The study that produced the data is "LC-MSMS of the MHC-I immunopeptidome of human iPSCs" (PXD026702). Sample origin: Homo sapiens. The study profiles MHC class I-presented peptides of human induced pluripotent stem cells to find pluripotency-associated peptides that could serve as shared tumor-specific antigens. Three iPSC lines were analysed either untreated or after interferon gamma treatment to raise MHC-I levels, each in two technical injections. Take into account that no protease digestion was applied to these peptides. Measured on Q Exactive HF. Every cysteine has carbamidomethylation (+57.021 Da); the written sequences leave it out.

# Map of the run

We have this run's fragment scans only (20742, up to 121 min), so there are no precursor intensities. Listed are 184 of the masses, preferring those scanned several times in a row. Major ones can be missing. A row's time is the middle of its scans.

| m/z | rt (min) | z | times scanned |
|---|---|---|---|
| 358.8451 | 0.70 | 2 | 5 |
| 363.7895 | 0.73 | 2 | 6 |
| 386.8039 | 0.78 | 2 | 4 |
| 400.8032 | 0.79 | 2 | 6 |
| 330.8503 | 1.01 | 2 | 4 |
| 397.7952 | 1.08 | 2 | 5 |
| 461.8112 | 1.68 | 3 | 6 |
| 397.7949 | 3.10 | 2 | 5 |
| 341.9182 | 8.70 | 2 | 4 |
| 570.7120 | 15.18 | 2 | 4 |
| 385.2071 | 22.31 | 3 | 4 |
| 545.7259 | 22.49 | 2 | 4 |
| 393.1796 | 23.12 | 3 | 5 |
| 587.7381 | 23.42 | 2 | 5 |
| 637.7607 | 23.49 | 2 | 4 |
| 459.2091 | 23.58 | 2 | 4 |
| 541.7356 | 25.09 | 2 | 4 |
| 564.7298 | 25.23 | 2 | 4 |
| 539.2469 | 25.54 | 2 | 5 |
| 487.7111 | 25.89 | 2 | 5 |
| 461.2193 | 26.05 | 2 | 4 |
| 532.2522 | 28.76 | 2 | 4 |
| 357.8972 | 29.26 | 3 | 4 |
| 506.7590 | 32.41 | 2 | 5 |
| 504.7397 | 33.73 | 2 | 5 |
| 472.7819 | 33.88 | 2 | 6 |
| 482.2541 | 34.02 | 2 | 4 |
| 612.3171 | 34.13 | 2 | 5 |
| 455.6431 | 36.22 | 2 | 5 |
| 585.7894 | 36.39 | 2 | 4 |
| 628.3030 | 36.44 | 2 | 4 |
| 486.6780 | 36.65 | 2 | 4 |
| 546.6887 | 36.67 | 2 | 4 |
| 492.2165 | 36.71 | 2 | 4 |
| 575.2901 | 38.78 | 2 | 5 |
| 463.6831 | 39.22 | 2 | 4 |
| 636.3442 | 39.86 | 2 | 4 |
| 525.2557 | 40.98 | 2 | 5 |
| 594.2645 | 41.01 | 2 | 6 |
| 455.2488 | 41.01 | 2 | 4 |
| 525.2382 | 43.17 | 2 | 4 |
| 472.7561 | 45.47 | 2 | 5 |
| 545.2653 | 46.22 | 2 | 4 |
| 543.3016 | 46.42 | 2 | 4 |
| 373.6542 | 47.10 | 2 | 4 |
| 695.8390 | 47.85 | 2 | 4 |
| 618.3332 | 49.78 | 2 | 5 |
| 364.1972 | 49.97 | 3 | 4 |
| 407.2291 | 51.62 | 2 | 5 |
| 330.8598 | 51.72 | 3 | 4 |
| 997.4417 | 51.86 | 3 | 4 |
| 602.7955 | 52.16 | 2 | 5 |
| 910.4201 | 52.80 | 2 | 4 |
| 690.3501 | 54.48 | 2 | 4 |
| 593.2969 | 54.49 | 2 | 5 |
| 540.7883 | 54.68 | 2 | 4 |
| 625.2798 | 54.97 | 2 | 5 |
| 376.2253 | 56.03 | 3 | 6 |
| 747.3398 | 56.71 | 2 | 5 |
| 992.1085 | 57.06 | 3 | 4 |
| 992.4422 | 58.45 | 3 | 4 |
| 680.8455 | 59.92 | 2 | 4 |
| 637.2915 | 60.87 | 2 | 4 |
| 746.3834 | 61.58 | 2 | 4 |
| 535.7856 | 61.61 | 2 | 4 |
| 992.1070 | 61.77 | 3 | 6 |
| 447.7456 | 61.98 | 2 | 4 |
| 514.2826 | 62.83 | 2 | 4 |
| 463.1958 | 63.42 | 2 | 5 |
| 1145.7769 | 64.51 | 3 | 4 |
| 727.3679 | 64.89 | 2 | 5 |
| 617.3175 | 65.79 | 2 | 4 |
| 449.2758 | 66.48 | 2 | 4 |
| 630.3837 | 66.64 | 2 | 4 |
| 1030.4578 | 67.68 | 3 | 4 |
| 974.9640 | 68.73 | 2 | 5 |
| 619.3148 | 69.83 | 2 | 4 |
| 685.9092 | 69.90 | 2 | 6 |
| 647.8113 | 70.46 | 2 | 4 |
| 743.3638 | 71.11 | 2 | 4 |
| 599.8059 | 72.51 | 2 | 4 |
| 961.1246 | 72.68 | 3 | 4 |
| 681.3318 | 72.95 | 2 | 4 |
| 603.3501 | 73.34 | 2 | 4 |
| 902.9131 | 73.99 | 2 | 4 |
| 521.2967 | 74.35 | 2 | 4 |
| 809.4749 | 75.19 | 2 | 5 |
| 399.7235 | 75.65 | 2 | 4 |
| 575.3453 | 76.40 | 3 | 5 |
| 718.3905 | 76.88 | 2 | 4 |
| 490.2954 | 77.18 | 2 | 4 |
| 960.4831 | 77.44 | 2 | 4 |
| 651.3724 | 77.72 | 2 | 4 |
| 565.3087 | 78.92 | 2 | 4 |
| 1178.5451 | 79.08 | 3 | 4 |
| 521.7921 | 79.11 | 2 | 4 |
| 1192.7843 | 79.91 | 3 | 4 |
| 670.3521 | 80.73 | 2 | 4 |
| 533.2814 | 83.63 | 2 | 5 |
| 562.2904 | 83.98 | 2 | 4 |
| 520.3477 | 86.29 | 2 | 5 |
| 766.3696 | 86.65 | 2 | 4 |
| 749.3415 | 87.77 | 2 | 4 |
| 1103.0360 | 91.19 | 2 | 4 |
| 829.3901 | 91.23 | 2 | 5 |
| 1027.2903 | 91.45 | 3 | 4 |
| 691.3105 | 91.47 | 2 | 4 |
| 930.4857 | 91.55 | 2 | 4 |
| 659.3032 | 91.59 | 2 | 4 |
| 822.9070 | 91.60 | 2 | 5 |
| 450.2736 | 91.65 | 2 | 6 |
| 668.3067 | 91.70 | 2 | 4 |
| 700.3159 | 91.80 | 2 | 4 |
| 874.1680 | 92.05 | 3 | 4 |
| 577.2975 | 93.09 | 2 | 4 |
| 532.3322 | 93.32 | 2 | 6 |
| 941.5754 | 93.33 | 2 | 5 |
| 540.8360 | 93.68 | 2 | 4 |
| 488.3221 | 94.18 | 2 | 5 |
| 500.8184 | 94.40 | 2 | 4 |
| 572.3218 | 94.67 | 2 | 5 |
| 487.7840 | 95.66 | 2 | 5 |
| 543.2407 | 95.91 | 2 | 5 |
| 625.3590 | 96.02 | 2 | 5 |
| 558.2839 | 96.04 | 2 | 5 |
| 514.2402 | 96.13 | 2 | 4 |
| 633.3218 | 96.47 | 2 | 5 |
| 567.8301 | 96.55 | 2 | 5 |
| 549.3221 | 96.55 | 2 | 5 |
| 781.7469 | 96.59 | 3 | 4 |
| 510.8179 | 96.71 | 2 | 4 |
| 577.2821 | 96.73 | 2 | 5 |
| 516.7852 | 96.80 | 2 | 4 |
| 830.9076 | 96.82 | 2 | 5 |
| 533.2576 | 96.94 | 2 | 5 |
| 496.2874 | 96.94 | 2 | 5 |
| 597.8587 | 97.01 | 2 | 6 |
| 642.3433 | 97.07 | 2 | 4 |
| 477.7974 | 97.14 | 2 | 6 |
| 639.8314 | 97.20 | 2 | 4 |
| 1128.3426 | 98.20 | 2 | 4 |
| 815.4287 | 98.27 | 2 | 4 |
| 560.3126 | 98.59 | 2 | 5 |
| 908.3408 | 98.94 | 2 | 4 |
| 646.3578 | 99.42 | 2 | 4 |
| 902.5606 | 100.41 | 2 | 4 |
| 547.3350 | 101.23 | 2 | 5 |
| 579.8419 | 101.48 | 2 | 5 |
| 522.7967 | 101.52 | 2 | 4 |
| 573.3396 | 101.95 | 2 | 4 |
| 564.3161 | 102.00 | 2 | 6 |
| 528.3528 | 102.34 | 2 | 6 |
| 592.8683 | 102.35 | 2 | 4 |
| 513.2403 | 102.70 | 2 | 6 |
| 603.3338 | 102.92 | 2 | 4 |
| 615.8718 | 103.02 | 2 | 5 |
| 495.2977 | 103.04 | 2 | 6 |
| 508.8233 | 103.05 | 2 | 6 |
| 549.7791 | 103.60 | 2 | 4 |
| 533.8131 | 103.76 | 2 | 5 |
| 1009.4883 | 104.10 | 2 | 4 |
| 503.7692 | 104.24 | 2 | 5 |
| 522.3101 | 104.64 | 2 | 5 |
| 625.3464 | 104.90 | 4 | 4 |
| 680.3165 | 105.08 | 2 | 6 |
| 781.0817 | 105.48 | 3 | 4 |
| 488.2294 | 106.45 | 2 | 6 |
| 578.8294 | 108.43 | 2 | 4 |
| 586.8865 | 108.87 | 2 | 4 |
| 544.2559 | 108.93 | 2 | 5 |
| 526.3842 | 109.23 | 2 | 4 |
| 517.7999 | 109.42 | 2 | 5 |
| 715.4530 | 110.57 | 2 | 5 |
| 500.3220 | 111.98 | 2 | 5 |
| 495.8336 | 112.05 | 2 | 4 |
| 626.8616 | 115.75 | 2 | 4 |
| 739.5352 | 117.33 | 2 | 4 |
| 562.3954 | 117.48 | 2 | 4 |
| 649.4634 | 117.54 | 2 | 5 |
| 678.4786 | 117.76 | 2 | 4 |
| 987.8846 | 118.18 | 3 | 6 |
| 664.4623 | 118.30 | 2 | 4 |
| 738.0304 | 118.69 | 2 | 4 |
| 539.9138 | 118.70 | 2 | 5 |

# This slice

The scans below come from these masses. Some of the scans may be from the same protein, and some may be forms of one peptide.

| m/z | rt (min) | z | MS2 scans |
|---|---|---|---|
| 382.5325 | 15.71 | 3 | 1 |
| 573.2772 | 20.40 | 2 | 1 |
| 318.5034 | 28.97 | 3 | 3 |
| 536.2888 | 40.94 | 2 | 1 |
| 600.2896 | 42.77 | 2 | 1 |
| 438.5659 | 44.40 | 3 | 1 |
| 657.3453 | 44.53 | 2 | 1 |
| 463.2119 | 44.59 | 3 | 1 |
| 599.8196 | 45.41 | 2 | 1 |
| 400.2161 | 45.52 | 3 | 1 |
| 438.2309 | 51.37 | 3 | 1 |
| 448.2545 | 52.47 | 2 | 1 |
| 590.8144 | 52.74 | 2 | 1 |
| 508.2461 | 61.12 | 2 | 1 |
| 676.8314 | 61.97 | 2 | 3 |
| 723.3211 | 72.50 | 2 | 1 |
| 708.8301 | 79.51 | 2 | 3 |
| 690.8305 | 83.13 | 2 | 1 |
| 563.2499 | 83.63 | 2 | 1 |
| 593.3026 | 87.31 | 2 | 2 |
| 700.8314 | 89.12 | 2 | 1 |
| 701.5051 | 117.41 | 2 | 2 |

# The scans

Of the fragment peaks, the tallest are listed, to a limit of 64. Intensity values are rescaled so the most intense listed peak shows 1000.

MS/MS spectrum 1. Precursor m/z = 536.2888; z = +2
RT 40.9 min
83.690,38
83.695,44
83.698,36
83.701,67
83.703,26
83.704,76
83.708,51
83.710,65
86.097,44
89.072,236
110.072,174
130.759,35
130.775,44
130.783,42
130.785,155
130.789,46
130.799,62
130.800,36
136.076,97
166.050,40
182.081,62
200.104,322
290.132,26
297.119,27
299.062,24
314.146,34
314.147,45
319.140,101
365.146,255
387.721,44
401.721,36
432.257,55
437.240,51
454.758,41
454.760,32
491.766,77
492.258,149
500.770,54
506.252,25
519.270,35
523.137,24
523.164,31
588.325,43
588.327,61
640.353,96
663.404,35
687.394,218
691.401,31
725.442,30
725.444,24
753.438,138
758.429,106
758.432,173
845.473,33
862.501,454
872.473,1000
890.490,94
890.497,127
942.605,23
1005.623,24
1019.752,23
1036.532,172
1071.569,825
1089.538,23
Matches:
1. AQNAVRLHY: 99%
Protein: Catenin beta-1 (CTNNB1, P35222)
Peak labels:
86.097	imm L/I
110.072	imm H
136.076	imm Y
182.081	y1
200.104	b2
297.119	b3-NH3
314.146	b3
314.147	internal QNA
319.140	y2
437.240	b8-NH3++
492.258	y8-NH3++
500.770	y8++
588.325	y4
640.353	b6
687.394	y5
725.442	a7
753.438	b7
758.432	y6
862.501	a8
872.473	y7
890.497	b8
1071.569	precursor

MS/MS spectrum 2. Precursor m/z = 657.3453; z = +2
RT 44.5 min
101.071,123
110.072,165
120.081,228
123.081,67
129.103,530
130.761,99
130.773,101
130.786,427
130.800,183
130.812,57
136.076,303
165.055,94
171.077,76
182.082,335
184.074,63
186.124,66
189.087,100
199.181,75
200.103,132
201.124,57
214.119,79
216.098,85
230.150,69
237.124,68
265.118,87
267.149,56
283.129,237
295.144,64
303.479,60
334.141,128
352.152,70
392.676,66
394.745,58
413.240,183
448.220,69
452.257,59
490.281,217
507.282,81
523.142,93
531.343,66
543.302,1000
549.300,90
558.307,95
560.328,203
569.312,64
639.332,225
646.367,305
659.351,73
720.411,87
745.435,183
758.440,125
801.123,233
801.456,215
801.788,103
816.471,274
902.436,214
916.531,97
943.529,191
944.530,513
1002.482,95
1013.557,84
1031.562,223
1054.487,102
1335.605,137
Matches:
1. RKFVDVAQSTY: 99%
Protein: SEC14 domain and spectrin repeat-containing protein 1 (SESTD1, Q86VW0)
Peak labels:
101.071	imm Q
120.081	imm F
136.076	imm Y
182.082	y1
265.118	y2-H2O
283.129	y2
352.152	y3-H2O
507.282	b9-H2O++
531.343	b4
646.367	b5
745.435	b6
816.471	b7
916.531	a8
944.530	b8
1013.557	b9-H2O
1031.562	b9

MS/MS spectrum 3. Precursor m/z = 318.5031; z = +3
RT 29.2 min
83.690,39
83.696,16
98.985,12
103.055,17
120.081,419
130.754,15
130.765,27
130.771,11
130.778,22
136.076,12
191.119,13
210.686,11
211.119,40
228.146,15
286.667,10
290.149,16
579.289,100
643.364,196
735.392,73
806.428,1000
Matches:
1. FARPSRGY: 90%
Protein: Protein Cripto (CRIPTO, P13385)
Peak labels:
120.081	imm F
136.076	imm Y
191.119	a2
228.146	internal AR
290.149	y5++
579.289	y5
735.392	y6
806.428	y7

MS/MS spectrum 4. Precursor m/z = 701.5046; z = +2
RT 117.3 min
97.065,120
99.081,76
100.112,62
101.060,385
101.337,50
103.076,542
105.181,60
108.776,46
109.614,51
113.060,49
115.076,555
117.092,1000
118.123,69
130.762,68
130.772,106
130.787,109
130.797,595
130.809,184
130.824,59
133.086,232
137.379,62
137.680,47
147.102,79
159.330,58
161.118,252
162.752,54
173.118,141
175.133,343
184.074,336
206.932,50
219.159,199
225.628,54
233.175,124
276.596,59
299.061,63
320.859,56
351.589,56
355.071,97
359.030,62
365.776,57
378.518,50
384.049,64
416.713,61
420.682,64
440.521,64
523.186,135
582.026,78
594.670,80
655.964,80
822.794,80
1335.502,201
Matches: no confident match

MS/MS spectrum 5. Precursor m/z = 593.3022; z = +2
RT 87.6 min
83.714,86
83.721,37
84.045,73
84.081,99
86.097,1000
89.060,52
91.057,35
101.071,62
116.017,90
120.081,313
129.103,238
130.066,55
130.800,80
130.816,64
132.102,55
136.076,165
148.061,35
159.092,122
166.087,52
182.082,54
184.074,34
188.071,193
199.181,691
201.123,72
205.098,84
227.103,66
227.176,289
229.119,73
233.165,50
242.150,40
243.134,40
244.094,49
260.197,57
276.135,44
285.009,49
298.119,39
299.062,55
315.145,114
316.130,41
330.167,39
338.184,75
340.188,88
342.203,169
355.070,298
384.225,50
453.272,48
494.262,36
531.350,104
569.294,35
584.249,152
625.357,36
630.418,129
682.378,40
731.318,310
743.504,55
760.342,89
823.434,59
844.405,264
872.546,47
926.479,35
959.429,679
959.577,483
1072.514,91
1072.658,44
Matches:
1. LLDLFMDRY: 99%
Protein: Cyclin-J (CCNJ, Q5T5M9)
Peak labels:
86.097	imm L/I
120.081	imm F
136.076	imm Y
182.082	y1
199.181	a2
201.123	internal LD-CO
227.176	b2
229.119	internal LD
338.184	y2
342.203	b3
584.249	y4
731.318	y5
844.405	y6
959.429	y7
1072.514	y8
Further peaks fit a co-eluting peptide: LLSEIVGTIKL, charge 2, m/z 593.38; its peaks: y1 132.102, y2 260.197, y5 531.350, y6 630.418, y7 743.504, y8 872.546, y9 959.577, y10 1072.658

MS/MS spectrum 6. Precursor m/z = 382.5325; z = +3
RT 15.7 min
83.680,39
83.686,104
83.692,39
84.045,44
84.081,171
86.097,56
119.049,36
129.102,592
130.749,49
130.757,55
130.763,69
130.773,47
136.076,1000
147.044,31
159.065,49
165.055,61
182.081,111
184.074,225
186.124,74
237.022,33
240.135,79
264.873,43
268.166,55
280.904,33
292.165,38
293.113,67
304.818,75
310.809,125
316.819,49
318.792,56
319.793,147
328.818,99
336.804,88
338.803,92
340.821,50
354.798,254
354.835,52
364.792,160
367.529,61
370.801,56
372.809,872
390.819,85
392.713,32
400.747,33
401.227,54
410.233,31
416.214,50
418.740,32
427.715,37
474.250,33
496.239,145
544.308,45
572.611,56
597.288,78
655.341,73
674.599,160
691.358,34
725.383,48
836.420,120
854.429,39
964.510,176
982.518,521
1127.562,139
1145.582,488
Matches:
1. YKEKTGKEY: 99%
Protein: Bifunctional glutamate/proline--tRNA ligase (EPRS1, P07814)
Peak labels:
84.045	imm E-H2O
84.081	imm K-NH3
136.076	imm Y
182.081	y1
292.165	b2
293.113	y2-H2O
416.214	internal EKTG
427.715	y7++
474.250	b8-NH3++
496.239	y4
597.288	y5
725.383	y6
836.420	y7-H2O
854.429	y7
964.510	b8
982.518	y8
1145.582	precursor

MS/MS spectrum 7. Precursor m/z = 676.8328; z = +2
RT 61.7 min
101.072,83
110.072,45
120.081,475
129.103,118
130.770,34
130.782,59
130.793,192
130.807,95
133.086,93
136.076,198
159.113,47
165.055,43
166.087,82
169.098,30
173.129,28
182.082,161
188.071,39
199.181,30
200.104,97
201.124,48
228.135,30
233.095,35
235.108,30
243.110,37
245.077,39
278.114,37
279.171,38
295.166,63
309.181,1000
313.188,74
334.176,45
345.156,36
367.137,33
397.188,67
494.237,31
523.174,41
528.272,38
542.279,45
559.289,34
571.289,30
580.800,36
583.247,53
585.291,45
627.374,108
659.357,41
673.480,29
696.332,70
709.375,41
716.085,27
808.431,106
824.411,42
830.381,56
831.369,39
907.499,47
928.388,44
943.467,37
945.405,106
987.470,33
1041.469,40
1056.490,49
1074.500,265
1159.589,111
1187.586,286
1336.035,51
Matches:
1. KKWHEDYSLF: 95%
Protein: Ubiquitin carboxyl-terminal hydrolase 28 (USP28, Q96RU2)
Peak labels:
110.072	imm H
120.081	imm F
136.076	imm Y
166.087	y1
279.171	y2
494.237	b7++
585.291	b9-H2O++
709.375	b5
824.411	b6
987.470	b7
1056.490	b8-H2O
1074.500	b8
1159.589	a9
1187.586	b9

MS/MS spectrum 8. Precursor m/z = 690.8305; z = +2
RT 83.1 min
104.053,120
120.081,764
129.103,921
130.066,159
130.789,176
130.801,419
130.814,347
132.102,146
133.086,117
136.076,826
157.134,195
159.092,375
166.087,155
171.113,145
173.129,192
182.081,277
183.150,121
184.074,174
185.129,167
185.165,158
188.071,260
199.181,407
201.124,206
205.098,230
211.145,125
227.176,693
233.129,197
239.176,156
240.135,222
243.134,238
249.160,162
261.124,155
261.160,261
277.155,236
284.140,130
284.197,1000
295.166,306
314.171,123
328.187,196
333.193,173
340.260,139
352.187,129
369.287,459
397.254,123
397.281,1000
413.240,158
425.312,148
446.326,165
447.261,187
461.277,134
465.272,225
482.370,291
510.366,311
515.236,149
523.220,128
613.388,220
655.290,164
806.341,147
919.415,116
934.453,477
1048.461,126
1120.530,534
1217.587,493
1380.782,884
Matches:
1. YPWTEEIEKW: 99%
Protein: DNA annealing helicase and endonuclease ZRANB3 (ZRANB3, Q5FWF4)
Peak labels:
136.076	imm Y
159.092	imm W
205.098	y1
233.129	a2
261.124	b2
333.193	y2
806.341	b6
919.415	b7
934.453	y7
1048.461	b8
1120.530	y8
1217.587	y9

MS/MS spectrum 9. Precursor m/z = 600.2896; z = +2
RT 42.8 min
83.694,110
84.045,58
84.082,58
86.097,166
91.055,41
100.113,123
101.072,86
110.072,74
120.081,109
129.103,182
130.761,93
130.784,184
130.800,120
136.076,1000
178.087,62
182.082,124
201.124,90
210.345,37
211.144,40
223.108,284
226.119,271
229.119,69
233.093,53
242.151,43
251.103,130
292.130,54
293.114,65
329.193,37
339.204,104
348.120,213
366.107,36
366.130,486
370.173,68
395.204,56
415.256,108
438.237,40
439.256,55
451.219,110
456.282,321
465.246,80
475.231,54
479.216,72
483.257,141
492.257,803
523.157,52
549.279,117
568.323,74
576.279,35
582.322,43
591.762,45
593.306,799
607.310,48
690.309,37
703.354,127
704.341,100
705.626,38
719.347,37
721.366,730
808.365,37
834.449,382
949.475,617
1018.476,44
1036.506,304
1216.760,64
Matches:
1. YSDLQTPGRY: 99%
Protein: Patched domain-containing protein 1 (PTCHD1, Q96NR3)
Peak labels:
84.045	imm Q-NH3
86.097	imm L/I
101.072	imm Q
136.076	imm Y
182.082	y1
201.124	internal DL-CO
223.108	a2
229.119	internal DL
233.093	b2-H2O
242.151	internal LQ
251.103	b2
348.120	b3-H2O
366.130	b3
395.204	y3
451.219	a4
479.216	b4
492.257	y4
576.279	y5-NH3
593.306	y5
690.309	b6-H2O
703.354	y6-H2O
704.341	y6-NH3
721.366	y6
834.449	y7
949.475	y8
1036.506	y9

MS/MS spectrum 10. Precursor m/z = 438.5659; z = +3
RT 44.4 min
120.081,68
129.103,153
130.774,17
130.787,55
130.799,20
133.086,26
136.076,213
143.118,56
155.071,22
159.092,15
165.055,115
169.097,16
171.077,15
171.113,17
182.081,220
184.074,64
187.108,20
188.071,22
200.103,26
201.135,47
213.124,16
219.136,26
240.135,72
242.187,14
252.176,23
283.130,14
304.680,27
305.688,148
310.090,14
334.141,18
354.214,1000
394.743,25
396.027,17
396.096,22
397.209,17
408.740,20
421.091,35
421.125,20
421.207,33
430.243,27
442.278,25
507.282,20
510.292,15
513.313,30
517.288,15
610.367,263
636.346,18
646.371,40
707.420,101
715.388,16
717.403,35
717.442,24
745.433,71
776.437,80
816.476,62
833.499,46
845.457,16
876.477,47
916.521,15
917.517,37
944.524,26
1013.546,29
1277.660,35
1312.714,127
Same neutral mass as scan 2, at another charge and at about the same time. The peaks in common include scan 2's b5, b6, b7, b8, y1 and y2.
Matches:
1. RKFVDVAQSTY: 99%
Protein: SEC14 domain and spectrin repeat-containing protein 1 (SESTD1, Q86VW0)
Peak labels:
120.081	imm F
136.076	imm Y
182.081	y1
283.130	y2
408.740	b7++
507.282	b9-H2O++
646.371	b5
717.442	a6
745.433	b6
816.476	b7
944.524	b8
1013.546	b9-H2O

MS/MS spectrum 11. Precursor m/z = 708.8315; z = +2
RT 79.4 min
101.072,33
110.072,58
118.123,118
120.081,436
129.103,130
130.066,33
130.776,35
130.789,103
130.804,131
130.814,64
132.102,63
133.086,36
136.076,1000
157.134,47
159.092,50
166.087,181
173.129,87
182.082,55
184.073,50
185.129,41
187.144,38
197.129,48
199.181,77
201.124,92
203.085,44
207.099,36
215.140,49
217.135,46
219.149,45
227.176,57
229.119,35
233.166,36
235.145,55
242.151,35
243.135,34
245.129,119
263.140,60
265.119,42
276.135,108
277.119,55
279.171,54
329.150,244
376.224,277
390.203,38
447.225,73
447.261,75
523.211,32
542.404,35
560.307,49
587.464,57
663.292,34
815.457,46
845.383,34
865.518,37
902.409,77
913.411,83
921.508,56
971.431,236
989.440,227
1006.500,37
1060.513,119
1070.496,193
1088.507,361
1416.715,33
Matches:
1. IPFPEGM[+15.9949]GGSVYF: 90%
Protein: Protein Hikeshi (HIKESHI, Q53FT3)
Peak labels:
120.081	imm F
136.076	imm Y
166.087	y1
217.135	internal PF-CO
235.145	internal VY-CO
245.129	internal PF
263.140	internal VY
329.150	y2
845.383	b8
902.409	b9
971.431	b10-H2O
989.440	b10
1060.513	a11
1070.496	b11-H2O
1088.507	b11

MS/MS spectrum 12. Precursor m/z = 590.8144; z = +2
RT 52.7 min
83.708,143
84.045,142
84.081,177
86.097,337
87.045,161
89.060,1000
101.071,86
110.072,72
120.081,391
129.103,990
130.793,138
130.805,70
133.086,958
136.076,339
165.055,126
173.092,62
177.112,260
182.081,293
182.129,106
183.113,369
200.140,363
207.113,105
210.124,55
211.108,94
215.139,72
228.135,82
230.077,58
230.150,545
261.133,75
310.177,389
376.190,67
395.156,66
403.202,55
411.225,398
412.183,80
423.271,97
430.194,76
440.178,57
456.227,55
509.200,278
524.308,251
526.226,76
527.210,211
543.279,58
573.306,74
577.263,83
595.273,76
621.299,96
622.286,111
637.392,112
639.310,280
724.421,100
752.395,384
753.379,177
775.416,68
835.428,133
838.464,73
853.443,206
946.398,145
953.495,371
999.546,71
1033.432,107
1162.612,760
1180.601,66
Matches:
1. QVDNSLITKY: 99%
Protein: Protein PRR14L (PRR14L, Q5THK1)
Peak labels:
84.045	imm Q-NH3
84.081	imm K-NH3
86.097	imm L/I
101.071	a1
136.076	imm Y
182.081	y1
200.140	a2
210.124	b2-H2O
211.108	b2-NH3
228.135	b2
310.177	y2
411.225	y3
430.194	internal DNSL
440.178	b4-NH3
524.308	y4
526.226	b5-H2O
527.210	b5-NH3
637.392	y5
639.310	b6-H2O
724.421	y6
752.395	b7-H2O
753.379	b7-NH3
838.464	y7
853.443	b8-H2O
953.495	y8
999.546	b9

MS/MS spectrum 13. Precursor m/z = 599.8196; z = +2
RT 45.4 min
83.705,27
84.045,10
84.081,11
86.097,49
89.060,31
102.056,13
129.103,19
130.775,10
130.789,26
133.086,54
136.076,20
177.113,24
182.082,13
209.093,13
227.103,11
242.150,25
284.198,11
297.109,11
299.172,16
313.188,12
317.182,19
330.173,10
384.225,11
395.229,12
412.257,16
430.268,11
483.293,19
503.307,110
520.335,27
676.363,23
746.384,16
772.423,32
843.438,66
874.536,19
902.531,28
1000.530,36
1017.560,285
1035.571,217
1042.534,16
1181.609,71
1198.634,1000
Matches:
1. RHRPELIDY: 99%
Protein: Alpha-actinin-1 (ACTN1, P12814)
Peak labels:
84.045	imm E-H2O
86.097	imm L/I
102.056	imm E
136.076	imm Y
182.082	y1
297.109	y2
330.173	b5-NH3++
395.229	b6++
676.363	b5
772.423	b6-NH3
874.536	a7
902.531	b7
1000.530	b8-NH3
1017.560	b8
1042.534	y8
1198.634	precursor

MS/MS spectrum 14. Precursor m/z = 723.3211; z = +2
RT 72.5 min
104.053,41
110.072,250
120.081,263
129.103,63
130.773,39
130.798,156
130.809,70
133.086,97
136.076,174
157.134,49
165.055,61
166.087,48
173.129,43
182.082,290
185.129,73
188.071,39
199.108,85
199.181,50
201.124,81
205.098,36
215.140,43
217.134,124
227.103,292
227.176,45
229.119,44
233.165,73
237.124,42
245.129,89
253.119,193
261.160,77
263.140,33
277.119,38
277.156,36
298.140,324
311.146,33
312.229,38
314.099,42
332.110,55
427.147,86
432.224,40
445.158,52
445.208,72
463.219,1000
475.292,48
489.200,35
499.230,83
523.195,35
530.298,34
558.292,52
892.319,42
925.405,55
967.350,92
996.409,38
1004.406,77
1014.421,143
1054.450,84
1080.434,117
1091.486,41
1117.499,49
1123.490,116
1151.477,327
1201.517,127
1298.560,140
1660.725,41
Matches:
1. FPFEDYSQHIY: 99%
Protein: Formin-binding protein 1-like (FNBP1L, Q5T0N5)
Peak labels:
110.072	imm H
120.081	imm F
136.076	imm Y
182.082	y1
217.134	a2
245.129	b2
277.156	y2-H2O
432.224	y3
489.200	internal PFED
925.405	y7
996.409	b8-H2O
1014.421	b8
1054.450	y8
1123.490	a9
1151.477	b9
1201.517	y9
1298.560	y10

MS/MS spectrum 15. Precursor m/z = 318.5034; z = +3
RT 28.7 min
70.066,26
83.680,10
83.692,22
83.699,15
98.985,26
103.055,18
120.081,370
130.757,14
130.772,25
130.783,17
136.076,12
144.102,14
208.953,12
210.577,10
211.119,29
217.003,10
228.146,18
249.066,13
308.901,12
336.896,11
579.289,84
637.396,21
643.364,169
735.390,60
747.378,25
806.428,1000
Same precursor as scan 3. Shared peaks include that scan's y5, y6 and y7.
Matches:
1. FARPSRGY: 90%
Protein: Protein Cripto (CRIPTO, P13385)
Peak labels:
70.066	imm P
120.081	imm F
136.076	imm Y
228.146	internal AR
579.289	y5
735.390	y6
806.428	y7

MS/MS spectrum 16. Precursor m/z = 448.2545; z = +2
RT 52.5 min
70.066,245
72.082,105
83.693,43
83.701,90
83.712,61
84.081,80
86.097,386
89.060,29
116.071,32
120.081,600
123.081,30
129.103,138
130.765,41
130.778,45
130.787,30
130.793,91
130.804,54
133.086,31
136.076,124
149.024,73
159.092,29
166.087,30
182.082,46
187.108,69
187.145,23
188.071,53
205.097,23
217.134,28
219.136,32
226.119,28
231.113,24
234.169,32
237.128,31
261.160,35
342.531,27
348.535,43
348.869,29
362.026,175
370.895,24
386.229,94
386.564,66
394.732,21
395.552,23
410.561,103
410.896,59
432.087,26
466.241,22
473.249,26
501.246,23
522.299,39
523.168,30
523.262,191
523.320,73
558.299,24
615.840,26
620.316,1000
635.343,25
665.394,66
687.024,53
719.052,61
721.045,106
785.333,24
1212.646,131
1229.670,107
Matches: not identified

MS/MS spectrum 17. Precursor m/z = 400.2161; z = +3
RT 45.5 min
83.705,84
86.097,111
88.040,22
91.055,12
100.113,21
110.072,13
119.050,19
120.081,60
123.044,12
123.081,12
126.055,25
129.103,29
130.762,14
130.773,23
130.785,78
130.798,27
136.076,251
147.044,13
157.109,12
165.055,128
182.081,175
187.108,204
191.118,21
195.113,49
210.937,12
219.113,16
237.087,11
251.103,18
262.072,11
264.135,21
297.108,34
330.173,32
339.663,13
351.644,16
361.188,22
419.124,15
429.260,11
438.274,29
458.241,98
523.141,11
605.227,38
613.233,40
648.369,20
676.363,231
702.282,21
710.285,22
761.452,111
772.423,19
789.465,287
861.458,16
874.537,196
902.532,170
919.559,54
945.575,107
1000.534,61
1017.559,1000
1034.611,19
The same neutral mass as scan 13, at another charge and at about the same time. Shared peaks include that scan's b5, b7, b8, y1 and y2.
Matches:
1. RHRPELIDY: 90%
Protein: Alpha-actinin-1 (ACTN1, P12814)
Peak labels:
86.097	imm L/I
88.040	imm D
110.072	imm H
136.076	imm Y
182.081	y1
297.108	y2
330.173	b5-NH3++
648.369	a5
676.363	b5
772.423	b6-NH3
874.537	a7
902.532	b7
1000.534	b8-NH3
1017.559	b8

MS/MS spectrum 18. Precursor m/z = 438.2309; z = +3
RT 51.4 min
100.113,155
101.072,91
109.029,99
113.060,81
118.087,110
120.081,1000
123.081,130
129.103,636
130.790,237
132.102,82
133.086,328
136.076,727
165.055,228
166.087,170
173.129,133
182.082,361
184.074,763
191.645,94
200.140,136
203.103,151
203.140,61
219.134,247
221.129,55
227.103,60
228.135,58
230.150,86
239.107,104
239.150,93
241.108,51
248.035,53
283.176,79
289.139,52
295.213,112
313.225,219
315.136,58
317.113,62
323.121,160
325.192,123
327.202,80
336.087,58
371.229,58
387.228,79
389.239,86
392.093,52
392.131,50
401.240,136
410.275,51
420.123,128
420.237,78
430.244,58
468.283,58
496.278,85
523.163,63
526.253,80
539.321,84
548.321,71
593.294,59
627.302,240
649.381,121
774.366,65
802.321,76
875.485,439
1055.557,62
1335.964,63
Matches:
1. AKLPEFTKSEY: 99%
Protein: Kelch-like protein 24 (KLHL24, Q6TFL4)
Peak labels:
120.081	imm F
136.076	imm Y
182.082	y1
200.140	b2
295.213	b3-H2O
313.225	b3
410.275	b4
468.283	internal KLPE
526.253	y4
539.321	b5
627.302	y5
774.366	y6

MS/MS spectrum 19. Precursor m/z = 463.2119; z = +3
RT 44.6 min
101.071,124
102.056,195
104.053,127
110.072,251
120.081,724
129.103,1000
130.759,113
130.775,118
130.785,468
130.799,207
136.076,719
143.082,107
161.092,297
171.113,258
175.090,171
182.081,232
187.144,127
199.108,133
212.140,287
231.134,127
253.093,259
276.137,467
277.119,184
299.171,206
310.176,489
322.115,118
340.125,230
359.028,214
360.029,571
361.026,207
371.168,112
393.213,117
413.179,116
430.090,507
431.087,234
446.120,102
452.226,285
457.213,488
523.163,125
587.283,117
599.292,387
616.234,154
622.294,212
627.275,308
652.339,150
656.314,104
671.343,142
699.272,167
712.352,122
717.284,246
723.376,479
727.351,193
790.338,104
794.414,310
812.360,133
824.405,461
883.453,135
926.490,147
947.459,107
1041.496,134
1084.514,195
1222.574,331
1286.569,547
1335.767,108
Matches:
1. TSDHFETIM[+15.9949]KY: 99%
Protein: Bifunctional glutamate/proline--tRNA ligase (EPRS1, P07814)
Peak labels:
102.056	imm E
104.053	imm M
110.072	imm H
120.081	imm F
136.076	imm Y
161.092	a2
182.081	y1
310.176	y2
322.115	internal SDH-H2O
340.125	internal SDH
393.213	y3-CH4SO
457.213	y3
671.343	y5
699.272	b6-H2O
717.284	b6
883.453	y7-CH4SO
947.459	y7
1084.514	y8
1222.574	y10-CH4SO
1286.569	y10

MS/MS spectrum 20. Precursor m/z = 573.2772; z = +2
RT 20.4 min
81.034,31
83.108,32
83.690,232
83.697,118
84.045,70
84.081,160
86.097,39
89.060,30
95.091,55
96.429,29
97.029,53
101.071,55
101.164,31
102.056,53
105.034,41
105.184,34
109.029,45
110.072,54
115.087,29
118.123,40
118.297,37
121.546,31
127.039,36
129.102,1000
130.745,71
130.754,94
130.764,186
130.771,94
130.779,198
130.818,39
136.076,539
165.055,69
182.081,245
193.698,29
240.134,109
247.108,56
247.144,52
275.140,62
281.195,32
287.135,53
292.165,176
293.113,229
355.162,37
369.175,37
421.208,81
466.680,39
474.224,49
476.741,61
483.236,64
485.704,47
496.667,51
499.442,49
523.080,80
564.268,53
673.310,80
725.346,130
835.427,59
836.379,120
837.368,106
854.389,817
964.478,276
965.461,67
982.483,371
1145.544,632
Matches:
1. YKEKTGQEY: 99%
Protein: Bifunctional glutamate/proline--tRNA ligase (EPRS1, P07814)
Peak labels:
84.045	imm E-H2O
84.081	imm K-NH3
101.071	imm Q
102.056	imm E
136.076	imm Y
182.081	y1
275.140	b2-NH3
287.135	internal TGQ
292.165	b2
293.113	y2-H2O
421.208	b3
474.224	b8-NH3++
483.236	y8-NH3++
564.268	precursor-H2O++
725.346	y6
835.427	b7
836.379	y7-H2O
837.368	y7-NH3
854.389	y7
964.478	b8
965.461	y8-NH3
982.483	y8
1145.544	precursor

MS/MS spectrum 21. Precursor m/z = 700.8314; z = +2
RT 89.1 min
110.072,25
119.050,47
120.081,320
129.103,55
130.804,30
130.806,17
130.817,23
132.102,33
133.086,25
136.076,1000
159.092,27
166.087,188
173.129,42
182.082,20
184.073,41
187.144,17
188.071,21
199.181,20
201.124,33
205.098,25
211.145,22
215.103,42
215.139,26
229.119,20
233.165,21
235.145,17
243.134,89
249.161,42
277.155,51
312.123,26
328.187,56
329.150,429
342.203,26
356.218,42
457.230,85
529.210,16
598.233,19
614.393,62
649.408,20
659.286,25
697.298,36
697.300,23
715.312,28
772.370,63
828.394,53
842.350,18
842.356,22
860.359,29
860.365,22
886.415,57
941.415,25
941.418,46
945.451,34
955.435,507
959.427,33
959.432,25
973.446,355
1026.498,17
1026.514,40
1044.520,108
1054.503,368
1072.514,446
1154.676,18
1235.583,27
Compared with scan 11, this peptide measures about 16.00 Da lighter. Shared peaks include scan 11's y1 and y2. Shifted by that mass: scan 11's b9 to 886.415, b10 to 973.446, b11 to 1072.514.
Matches:
1. IPFPEGMGGSVYF: 99%
Protein: Protein Hikeshi (HIKESHI, Q53FT3)
Peak labels:
120.081	imm F
136.076	imm Y
166.087	y1
211.145	b2
329.150	y2
529.210	internal PEGMGG
659.286	internal PFPEGM
772.370	b7
886.415	b9
945.451	a10
955.435	b10-H2O
973.446	b10
1044.520	a11
1054.503	b11-H2O
1072.514	b11
1235.583	b12

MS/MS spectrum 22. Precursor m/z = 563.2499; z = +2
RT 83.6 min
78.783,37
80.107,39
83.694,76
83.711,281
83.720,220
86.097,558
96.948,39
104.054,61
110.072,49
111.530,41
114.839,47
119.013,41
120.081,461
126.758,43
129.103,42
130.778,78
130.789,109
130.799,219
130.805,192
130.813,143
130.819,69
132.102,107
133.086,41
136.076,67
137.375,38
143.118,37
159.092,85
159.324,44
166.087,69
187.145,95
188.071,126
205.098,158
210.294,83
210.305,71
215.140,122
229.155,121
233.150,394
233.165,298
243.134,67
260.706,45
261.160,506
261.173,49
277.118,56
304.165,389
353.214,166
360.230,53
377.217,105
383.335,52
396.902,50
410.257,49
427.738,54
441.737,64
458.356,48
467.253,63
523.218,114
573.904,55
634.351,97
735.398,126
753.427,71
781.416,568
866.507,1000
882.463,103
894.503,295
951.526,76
Matches: not identified

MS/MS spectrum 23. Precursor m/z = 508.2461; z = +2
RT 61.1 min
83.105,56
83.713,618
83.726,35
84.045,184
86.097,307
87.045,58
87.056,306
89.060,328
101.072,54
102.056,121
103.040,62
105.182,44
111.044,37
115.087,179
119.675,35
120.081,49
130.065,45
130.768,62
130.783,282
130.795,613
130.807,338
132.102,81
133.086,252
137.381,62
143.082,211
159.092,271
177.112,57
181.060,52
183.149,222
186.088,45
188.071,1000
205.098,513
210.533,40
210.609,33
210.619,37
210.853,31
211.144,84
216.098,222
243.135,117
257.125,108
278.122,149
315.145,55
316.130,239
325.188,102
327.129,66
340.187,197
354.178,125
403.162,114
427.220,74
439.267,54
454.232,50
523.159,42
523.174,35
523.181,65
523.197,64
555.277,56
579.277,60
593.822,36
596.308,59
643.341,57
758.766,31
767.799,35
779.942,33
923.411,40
Matches:
1. AANPIESQW: 99%
Protein: DNA replication licensing factor MCM4 (MCM4, P33991)
Peak labels:
84.045	imm E-H2O
86.097	imm L/I
87.056	imm N
101.072	imm Q
102.056	imm E
115.087	a2
143.082	b2
159.092	imm W
205.098	y1
257.125	b3
315.145	y2-H2O
316.130	y2-NH3
325.188	internal NPI
340.187	internal PIE
354.178	b4
403.162	y3-NH3
427.220	internal PIES
454.232	internal NPIE
555.277	internal PIESQ
579.277	b6-NH3
596.308	b6

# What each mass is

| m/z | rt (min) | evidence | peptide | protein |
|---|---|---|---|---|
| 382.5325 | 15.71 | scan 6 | YKEKTGKEY | EPRS1 |
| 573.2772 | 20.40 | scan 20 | YKEKTGQEY | EPRS1 |
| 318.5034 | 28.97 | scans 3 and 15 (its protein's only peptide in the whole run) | FARPSRGY | CRIPTO (rests on one peptide) |
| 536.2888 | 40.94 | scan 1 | AQNAVRLHY | CTNNB1 |
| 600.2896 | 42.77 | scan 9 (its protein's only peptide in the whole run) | YSDLQTPGRY | PTCHD1 (rests on one peptide) |
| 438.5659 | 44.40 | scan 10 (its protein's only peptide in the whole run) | RKFVDVAQSTY | SESTD1 (rests on one peptide) |
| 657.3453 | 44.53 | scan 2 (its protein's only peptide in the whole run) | RKFVDVAQSTY | SESTD1 (rests on one peptide) |
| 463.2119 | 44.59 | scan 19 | TSDHFETIM[+15.9949]KY | EPRS1 |
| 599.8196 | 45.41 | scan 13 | RHRPELIDY | ACTN1 |
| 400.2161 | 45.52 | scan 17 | RHRPELIDY | ACTN1 |
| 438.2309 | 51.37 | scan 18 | AKLPEFTKSEY | KLHL24 |
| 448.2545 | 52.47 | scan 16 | not assigned | - |
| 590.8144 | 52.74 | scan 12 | QVDNSLITKY | PRR14L |
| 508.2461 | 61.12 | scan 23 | AANPIESQW | MCM4 |
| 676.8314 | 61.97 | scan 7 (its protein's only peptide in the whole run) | KKWHEDYSLF | USP28 (rests on one peptide) |
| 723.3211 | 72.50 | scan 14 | FPFEDYSQHIY | FNBP1L |
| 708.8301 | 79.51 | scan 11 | IPFPEGM[+15.9949]GGSVYF | HIKESHI |
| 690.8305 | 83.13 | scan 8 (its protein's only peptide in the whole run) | YPWTEEIEKW | ZRANB3 (rests on one peptide) |
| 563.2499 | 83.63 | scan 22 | not assigned | - |
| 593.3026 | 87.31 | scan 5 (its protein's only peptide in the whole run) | LLDLFMDRY | CCNJ (rests on one peptide) |
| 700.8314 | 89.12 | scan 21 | IPFPEGMGGSVYF | HIKESHI |
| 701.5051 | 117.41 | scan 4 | not assigned | - |

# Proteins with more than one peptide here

- Scans 6, 19 and 20: 3 peptides of Bifunctional glutamate/proline--tRNA ligase (EPRS1, P07814). These scans cover residues 269-279, 791-799 and 864-872 of its 1512 residues.